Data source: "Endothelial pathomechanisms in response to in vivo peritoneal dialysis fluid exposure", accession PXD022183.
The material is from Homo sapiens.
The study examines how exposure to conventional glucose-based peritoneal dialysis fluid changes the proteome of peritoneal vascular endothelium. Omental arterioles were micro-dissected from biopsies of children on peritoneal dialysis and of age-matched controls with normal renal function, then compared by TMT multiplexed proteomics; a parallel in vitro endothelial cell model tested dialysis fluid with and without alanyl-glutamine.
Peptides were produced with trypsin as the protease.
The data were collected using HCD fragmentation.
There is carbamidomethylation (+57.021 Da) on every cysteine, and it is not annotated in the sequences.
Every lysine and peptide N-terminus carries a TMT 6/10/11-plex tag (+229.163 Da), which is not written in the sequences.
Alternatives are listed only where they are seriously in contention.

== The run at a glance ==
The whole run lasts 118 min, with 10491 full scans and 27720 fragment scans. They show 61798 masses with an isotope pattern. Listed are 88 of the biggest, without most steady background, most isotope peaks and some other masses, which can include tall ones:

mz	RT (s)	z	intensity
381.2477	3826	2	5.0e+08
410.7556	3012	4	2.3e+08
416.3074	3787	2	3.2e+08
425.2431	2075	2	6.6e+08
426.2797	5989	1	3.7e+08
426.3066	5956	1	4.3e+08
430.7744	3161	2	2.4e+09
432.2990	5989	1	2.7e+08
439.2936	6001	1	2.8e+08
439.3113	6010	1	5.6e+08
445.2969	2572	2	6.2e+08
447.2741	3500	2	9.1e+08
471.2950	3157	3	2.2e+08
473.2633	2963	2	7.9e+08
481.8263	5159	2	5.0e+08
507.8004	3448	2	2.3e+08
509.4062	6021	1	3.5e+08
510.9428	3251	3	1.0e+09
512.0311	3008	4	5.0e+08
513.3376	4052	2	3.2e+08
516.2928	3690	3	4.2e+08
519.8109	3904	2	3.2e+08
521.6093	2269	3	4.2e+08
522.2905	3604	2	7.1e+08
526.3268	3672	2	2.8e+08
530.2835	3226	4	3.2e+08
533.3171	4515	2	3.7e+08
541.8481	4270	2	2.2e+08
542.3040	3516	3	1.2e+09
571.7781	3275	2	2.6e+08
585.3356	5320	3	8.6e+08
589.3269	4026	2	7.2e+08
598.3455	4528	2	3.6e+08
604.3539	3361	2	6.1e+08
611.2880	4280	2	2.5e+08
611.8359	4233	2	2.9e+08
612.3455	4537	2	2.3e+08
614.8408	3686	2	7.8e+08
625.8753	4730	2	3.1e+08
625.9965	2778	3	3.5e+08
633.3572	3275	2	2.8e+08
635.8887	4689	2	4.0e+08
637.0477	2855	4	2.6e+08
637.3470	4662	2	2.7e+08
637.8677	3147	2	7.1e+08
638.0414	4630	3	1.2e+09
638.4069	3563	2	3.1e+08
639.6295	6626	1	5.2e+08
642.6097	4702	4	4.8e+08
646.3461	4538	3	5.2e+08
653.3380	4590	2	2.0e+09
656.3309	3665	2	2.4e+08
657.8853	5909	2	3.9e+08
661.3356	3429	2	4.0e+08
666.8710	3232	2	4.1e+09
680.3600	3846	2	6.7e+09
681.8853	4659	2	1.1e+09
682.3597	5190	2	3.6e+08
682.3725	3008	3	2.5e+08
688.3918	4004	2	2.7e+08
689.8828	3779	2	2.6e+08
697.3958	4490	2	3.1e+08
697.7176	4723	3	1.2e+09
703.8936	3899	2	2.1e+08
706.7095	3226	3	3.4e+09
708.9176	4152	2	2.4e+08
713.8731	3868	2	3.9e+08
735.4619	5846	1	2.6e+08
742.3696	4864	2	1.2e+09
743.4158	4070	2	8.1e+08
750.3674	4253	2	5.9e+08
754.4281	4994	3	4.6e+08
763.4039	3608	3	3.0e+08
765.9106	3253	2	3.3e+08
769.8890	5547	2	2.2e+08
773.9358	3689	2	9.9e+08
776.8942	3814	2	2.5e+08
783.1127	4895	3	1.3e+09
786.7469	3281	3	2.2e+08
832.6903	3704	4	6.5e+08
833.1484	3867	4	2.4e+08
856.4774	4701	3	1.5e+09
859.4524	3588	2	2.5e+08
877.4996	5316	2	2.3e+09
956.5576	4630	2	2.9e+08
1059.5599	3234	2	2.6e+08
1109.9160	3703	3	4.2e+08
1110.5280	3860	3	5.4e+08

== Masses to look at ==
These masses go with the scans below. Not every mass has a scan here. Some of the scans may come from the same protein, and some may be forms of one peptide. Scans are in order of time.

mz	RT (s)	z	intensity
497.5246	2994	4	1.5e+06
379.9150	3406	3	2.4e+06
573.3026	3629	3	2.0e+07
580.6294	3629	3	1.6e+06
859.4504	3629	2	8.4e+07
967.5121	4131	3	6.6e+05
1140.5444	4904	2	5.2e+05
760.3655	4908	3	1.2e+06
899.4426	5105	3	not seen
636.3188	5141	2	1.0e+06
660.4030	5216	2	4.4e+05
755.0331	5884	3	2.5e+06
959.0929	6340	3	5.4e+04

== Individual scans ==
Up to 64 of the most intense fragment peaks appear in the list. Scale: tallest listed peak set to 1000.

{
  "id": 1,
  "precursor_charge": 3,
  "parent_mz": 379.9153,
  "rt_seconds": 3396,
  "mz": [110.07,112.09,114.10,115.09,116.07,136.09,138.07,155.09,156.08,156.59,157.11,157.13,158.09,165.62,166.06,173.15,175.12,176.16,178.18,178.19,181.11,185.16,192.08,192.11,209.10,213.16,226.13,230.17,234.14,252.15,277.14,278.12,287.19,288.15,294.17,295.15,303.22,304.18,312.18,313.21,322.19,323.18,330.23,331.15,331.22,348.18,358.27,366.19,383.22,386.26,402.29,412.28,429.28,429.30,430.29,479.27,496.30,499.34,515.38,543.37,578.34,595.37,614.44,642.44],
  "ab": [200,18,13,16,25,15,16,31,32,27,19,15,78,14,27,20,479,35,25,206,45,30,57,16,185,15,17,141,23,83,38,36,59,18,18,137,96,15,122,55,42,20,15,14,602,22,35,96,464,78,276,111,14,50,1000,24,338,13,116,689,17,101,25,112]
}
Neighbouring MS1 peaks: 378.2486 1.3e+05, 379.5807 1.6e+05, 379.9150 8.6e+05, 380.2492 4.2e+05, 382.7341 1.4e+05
Marked peaks: 175.12 y1 +R, 312.18 y2 +H, 156.59 y2^2, 383.22 y3 +A, 192.11 y3^2, 496.30 y4 +I, 595.37 y5 +V, 331.22 b1 +T, 430.29 b2 +V, 543.37 b3 +L, 642.44 b4 +V, 157.11 y1-18, 158.09 y1-17, 294.17 y2-18, 295.15 y2-17, 366.19 y3-17, 479.27 y4-17, 578.34 y5-17, 412.28 b2-18, 303.22 a1, 402.29 a2, 515.38 a3, 614.44 a4, 181.11 int. AH-28, 185.16 int. VL-28, 209.10 int. AH, 213.16 int. VL, 322.19 int. IAH, 110.07 imm(H), 112.09 imm(R-17), 230.17 tag ion
Best match: TVLVIAHR 99%
From: Mitochondrial potassium channel ATP-binding subunit (ABCB8, Q9NUT2) (or a close relative)

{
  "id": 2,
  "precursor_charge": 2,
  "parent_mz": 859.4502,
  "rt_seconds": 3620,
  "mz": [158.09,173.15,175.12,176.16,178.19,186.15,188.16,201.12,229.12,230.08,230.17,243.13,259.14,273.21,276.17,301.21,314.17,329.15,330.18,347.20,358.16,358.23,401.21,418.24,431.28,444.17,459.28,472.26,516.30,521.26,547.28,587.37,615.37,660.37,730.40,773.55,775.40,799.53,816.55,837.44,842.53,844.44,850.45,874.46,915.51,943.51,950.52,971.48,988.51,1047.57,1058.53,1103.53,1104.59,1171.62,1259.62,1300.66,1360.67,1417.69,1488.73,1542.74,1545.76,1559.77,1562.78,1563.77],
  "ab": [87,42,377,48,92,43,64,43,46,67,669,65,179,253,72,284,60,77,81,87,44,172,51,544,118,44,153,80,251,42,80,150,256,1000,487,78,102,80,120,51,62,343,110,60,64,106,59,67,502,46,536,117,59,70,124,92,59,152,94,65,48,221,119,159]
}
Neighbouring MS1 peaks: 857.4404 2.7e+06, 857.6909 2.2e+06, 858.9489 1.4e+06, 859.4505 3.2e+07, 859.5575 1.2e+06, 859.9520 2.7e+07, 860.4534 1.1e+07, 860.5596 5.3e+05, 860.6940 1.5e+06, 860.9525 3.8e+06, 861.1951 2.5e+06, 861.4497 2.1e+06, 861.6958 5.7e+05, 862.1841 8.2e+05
Marked peaks: 175.12 y1 +R, 276.17 y2 +T, 347.20 y3 +A, 418.24 y4 +A, 547.28 y5 +E, 660.37 y6 +L, 775.40 y7 +D, 874.46 y8 +V, 988.51 y9 +N, 1103.53 y10 +D, 1259.62 y12 +GV, 1360.67 y13 +T, 1417.69 y14 +G, 301.21 b1 +A, 358.23 b2 +G, 459.28 b3 +T, 516.30 b4 +G, 615.37 b5 +V, 730.40 b6 +D, 844.44 b7 +N, 943.51 b8 +V, 1058.53 b9 +D, 1171.62 b10 +L, 1300.66 b11 +E, 158.09 y1-17, 259.14 y2-17, 330.18 y3-17, 401.21 y4-17, 971.48 y9-17, 273.21 a1, 431.28 a3, 587.37 a5, 915.51 a8, 850.45 p-18^2, 201.12 int. DL-28, 229.12 int. DL, 230.08 int. DN, 243.13 int. LE, 314.17 int. LEA, 329.15 int. VDN, 358.16 int. DLE, 444.17 int. DNVD, 230.17 tag ion
Best match: AGTGVDNVDLEAATR 99%
From: D-3-phosphoglycerate dehydrogenase (PHGDH, O43175)

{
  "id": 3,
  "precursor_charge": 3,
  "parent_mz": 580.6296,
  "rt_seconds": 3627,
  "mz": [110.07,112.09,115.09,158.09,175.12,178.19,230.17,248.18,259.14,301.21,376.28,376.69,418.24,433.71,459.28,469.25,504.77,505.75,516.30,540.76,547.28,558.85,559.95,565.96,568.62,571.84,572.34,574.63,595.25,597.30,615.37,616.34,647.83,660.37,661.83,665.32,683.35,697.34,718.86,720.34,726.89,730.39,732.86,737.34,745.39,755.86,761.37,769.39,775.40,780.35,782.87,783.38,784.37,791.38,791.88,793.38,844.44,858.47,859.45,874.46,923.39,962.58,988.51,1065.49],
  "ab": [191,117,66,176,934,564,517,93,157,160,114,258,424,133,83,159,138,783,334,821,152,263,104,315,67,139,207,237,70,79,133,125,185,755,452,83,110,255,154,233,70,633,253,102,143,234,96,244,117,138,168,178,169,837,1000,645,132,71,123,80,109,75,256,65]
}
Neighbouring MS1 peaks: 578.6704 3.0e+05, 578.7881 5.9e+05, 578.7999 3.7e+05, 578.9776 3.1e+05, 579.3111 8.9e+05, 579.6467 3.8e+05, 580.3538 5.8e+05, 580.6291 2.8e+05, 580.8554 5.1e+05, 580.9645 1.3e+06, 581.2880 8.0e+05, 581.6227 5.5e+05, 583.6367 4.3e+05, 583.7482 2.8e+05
Against scan 2, the neutral mass is about 21.98 Da heavier. Recurring here: that scan's b5, y1, y4, y5, y6, y7, y8 and y9.
Marked peaks: 175.12 y1 +R, 418.24 y4 +AAT, 547.28 y5 +E, 660.37 y6 +L, 775.40 y7 +D, 874.46 y8 +V, 988.51 y9 +N, 720.34 y14^2, 301.21 b1 +A, 459.28 b3 +GT, 516.30 b4 +G, 615.37 b5 +V, 158.09 y1-17, 259.14 y2-17, 574.63 p-18^3, 112.09 imm(R-17), 230.17 tag ion
Best match: AGTGVDNVDLEAATR with a sodium ion in place of a proton (+21.982 Da); the site is not settled 90%
From: D-3-phosphoglycerate dehydrogenase (PHGDH, O43175)

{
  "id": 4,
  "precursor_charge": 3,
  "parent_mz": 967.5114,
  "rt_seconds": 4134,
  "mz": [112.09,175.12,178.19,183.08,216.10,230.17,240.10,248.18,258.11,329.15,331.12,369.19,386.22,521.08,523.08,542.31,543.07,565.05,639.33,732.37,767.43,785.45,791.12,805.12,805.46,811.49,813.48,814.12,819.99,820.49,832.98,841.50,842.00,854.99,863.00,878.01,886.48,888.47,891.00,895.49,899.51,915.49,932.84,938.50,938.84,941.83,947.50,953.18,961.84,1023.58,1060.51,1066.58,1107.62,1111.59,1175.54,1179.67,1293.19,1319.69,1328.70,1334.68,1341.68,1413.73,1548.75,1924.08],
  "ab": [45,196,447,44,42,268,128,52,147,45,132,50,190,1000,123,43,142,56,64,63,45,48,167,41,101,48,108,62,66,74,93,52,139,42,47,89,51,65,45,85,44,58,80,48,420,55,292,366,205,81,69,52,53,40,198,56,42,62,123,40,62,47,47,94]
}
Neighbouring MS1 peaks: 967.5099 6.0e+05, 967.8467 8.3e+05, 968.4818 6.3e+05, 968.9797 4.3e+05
Marked peaks: nothing assigned
Best match: no reliable match

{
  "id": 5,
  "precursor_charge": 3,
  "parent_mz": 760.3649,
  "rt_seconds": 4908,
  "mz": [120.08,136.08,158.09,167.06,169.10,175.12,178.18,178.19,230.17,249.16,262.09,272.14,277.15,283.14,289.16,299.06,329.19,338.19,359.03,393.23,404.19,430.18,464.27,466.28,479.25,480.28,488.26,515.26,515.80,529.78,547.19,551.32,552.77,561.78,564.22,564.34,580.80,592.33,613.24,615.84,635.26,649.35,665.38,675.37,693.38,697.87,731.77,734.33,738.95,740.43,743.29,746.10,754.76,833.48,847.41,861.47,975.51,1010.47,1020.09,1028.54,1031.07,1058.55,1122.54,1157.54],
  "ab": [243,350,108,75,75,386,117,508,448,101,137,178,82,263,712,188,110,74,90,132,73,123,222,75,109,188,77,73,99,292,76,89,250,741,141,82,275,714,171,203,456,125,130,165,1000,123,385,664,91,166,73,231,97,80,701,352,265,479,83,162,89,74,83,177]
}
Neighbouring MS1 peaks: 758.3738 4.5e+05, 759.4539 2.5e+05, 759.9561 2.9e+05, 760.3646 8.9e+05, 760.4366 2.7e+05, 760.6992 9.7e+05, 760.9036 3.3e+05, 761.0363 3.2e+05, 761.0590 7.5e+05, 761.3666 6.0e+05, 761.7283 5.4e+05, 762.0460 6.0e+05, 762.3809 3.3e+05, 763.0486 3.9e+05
Marked peaks: 175.12 y1 +R, 289.16 y2 +N, 404.19 y3 +D, 564.22 y4 +C, 635.26 y5 +A, 734.33 y6 +V, 847.41 y7 +I, 1010.47 y8 +Y, 1157.54 y9 +F, 393.23 b1 +Y, 464.27 b2 +A, 592.33 b3 +Q, 693.38 b4 +T, 861.47 b6 +PA, 975.51 b7 +N, 1122.54 b8 +M[Oxidation], 158.09 y1-17, 272.14 y2-17, 547.19 y4-17, 675.37 b4-18, 1058.55 b8-64, 564.34 a3, 665.38 a4, 833.48 a6, 169.10 int. PA, 249.16 int. YI-28, 262.09 int. NM[Oxidation], 277.15 int. YI, 283.14 int. PAN, 430.18 int. PANM[Oxidation], 120.08 imm(F), 136.08 imm(Y), 230.17 tag ion
Best match: YAQTPANM[Oxidation]FYIVACDNR 99%
From: Non-secretory ribonuclease (RNASE2, P10153)

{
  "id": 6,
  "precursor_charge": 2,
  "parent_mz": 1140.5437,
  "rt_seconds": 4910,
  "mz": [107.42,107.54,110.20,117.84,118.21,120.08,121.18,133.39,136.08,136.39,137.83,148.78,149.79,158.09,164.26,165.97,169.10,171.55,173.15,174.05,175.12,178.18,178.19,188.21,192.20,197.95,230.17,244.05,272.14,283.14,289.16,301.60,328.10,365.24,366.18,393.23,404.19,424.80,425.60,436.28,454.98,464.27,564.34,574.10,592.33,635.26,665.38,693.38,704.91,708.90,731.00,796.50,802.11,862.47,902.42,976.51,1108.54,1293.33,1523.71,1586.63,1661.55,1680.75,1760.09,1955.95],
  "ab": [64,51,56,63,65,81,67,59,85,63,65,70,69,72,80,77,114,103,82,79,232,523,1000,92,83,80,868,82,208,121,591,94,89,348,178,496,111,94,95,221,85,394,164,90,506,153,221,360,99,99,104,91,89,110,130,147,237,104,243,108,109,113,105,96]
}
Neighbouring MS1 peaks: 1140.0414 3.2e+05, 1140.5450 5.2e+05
Marked peaks: 175.12 y1 +R, 289.16 y2 +N, 404.19 y3 +D, 635.26 y5 +AC, 393.23 b1 +Y, 464.27 b2 +A, 592.33 b3 +Q, 693.38 b4 +T, 158.09 y1-17, 272.14 y2-17, 365.24 a1, 436.28 a2, 564.34 a3, 665.38 a4, 283.14 int. PAN, 120.08 imm(F), 136.08 imm(Y), 230.17 tag ion
Best match: YAQTPANM[Oxidation]FYIVACDNR at M+1 85%; YAQTP[Oxidation]ANMFYIVACDNR at M+1 15%
Positional isomers that this scan does not fully resolve.
From: Non-secretory ribonuclease (RNASE2, P10153)

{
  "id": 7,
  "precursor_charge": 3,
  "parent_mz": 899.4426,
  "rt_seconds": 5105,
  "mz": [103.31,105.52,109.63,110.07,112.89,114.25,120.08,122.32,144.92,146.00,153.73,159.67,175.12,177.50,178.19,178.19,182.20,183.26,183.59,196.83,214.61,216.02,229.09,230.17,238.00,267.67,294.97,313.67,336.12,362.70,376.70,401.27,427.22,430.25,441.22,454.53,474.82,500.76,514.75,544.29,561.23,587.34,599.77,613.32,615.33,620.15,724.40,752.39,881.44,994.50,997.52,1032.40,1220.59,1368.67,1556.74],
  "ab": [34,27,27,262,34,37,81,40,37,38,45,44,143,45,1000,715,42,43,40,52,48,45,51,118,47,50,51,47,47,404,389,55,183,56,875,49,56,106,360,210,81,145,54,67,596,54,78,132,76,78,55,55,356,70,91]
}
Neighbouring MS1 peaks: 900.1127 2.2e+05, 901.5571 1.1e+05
Marked peaks: 175.12 y1 +R, 994.50 y9, 1220.59 y11 +PE, 430.25 b2 +EA, 544.29 b3 +N, 615.33 b4 +A, 752.39 b5 +H, 376.70 b5^2, 881.44 b6 +E, 441.22 b6^2, 514.75 b7^2 +F, 587.34 a4, 724.40 a5, 561.23 int. PEGYN, 110.07 imm(H), 120.08 imm(F), 230.17 tag ion
Best match: EANAHEFITSFPEGYNTVVGER 90%
From: Mitochondrial potassium channel ATP-binding subunit (ABCB8, Q9NUT2)

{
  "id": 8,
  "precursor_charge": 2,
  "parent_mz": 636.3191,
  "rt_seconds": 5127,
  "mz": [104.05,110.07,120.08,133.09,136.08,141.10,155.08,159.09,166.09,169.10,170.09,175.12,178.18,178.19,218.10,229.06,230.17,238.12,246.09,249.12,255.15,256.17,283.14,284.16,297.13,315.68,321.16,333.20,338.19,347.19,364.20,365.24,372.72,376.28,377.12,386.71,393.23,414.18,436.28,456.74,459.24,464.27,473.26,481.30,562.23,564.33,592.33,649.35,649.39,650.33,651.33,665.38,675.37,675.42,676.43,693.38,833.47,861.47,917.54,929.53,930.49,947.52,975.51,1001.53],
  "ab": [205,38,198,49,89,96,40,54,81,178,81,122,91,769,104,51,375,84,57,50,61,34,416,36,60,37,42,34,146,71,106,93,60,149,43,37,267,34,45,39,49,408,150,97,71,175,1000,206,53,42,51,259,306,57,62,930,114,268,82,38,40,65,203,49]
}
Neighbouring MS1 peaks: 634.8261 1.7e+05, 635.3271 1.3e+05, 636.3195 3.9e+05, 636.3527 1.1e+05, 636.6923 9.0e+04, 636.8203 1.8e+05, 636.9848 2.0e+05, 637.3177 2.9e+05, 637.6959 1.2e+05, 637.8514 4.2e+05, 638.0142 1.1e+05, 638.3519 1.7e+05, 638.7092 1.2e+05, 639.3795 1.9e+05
Compared with scan 5, the neutral mass is about 1007.45 Da lighter. Shared peaks include scan 5's b1, b2, b3, b4, b6 and b7.
Marked peaks: 166.09 y1 +F, 297.13 y2 +M, 393.23 b1 +Y, 464.27 b2 +A, 592.33 b3 +Q, 693.38 b4 +T, 861.47 b6 +PA, 975.51 b7 +N, 562.23 y5-17, 675.37 b4-18, 365.24 a1, 436.28 a2, 564.33 a3, 665.38 a4, 833.47 a6, 947.52 a7, 141.10 int. PA-28, 169.10 int. PA, 218.10 int. NM-28, 246.09 int. NM, 283.14 int. PAN, 414.18 int. PANM, 104.05 imm(M), 120.08 imm(F), 136.08 imm(Y), 230.17 tag ion
Best match: YAQTPANMF 99%
From: Non-secretory ribonuclease (RNASE2, P10153)

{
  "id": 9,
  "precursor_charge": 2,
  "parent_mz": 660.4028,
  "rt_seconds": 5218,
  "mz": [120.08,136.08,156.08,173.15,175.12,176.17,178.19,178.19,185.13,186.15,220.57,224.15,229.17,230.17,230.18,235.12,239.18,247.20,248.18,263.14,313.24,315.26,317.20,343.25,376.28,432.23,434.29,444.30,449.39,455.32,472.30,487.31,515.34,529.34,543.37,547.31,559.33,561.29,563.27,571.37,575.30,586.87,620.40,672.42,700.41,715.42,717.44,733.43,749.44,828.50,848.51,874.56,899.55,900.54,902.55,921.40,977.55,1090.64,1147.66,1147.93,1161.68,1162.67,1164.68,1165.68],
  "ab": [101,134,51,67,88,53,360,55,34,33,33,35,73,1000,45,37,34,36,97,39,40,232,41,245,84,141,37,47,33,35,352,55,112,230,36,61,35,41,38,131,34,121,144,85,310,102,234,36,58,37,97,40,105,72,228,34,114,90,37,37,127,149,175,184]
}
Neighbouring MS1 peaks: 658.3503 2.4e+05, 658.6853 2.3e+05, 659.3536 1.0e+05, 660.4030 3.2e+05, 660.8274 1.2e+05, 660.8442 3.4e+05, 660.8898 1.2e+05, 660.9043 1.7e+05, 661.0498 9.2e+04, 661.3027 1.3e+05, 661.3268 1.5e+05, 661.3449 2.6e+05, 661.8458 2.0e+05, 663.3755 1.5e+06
Marked peaks: 263.14 y2 +PF, 620.40 y3 +K, 749.44 y4 +E, 848.51 y5 +V, 977.55 y6 +E, 343.25 b1 +I, 472.30 b2 +E, 571.37 b3 +V, 700.41 b4 +E, 529.34 b5^2 +K, 315.26 a1, 444.30 a2, 543.37 a3, 672.42 a4, 715.42 int. EVEK, 120.08 imm(F), 230.17 tag ion
Best match: IEVEKPF 95%
From: Peptidyl-prolyl cis-trans isomerase B (PPIB, P23284)

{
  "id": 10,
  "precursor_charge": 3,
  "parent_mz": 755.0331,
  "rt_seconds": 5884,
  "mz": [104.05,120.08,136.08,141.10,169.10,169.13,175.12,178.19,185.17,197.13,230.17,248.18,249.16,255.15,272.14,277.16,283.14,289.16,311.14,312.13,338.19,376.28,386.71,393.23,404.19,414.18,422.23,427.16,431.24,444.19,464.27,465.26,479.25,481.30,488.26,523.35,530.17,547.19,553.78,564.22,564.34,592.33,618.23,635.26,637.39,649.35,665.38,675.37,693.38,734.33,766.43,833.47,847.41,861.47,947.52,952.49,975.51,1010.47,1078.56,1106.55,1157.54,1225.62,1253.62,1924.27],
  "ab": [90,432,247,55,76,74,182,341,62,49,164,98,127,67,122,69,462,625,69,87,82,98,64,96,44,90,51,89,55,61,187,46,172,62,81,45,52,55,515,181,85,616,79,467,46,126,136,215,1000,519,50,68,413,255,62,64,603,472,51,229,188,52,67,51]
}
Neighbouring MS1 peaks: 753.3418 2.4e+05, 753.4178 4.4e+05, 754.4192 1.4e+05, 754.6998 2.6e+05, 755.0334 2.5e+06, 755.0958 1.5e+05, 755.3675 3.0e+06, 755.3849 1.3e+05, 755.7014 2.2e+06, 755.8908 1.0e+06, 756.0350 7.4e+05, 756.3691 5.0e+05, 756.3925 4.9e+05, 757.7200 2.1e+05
Against scan 5, this peptide measures about 16.00 Da lighter. Shared peaks include that scan's y2, y3, y4, y5, y6, y7, y8 and y9. Shifted by that mass: scan 5's b8 to 1106.55.
Marked peaks: 175.12 y1 +R, 289.16 y2 +N, 404.19 y3 +D, 564.22 y4 +C, 635.26 y5 +A, 734.33 y6 +V, 847.41 y7 +I, 1010.47 y8 +Y, 1157.54 y9 +F, 393.23 b1 +Y, 464.27 b2 +A, 592.33 b3 +Q, 693.38 b4 +T, 861.47 b6 +PA, 975.51 b7 +N, 1106.55 b8 +M, 1253.62 b9 +F, 272.14 y2-17, 547.19 y4-17, 618.23 y5-17, 675.37 b4-18, 564.34 a3, 665.38 a4, 833.47 a6, 947.52 a7, 1078.56 a8, 1225.62 a9, 141.10 int. PA-28, 169.10 int. PA, 249.16 int. YI-28, 277.16 int. YI, 283.14 int. PAN, 311.14 int. FY, 414.18 int. PANM, 104.05 imm(M), 120.08 imm(F), 136.08 imm(Y), 230.17 tag ion
Best match: YAQTPANMFYIVACDNR 99%
From: Non-secretory ribonuclease (RNASE2, P10153)

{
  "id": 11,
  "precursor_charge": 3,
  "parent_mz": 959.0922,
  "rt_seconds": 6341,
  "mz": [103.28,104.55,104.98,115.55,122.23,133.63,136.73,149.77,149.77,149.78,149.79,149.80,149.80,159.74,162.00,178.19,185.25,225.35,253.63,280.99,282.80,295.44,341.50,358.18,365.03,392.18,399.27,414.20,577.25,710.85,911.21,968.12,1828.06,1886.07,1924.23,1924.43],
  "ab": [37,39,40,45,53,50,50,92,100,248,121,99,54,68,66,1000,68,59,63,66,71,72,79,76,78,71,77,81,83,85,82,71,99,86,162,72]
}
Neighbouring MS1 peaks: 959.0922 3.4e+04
Marked peaks: nothing assigned
Best match: unknown

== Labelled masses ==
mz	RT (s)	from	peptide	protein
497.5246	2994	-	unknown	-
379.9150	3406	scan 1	TVLVIAHR	ABCB8 (or a close relative)
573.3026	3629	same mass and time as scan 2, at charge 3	AGTGVDNVDLEAATR	PHGDH
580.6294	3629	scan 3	AGTGVDNVDLEAATR with a sodium ion in place of a proton (+21.982 Da); the site is not settled	PHGDH
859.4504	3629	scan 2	AGTGVDNVDLEAATR	PHGDH
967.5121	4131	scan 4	unknown	-
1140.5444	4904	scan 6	YAQTPANM[Oxidation]FYIVACDNR at M+1 (site uncertain)	RNASE2
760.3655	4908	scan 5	YAQTPANM[Oxidation]FYIVACDNR	RNASE2
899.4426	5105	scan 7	EANAHEFITSFPEGYNTVVGER	ABCB8
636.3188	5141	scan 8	YAQTPANMF	RNASE2
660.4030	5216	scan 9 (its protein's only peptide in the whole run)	IEVEKPF	PPIB (rests on one peptide)
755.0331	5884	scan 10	YAQTPANMFYIVACDNR	RNASE2
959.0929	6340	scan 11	unknown	-

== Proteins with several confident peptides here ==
- Scans 1 and 7: 2 peptides of Mitochondrial potassium channel ATP-binding subunit (ABCB8, Q9NUT2). These scans cover residues 587-608 and 662-669 of its 735 residues. 1 of the peptides could also come from a close relative.
- Scans 5, 6, 8 and 10: 2 peptides of Non-secretory ribonuclease (RNASE2, P10153). These scans cover residues 125-141 of its 161 residues.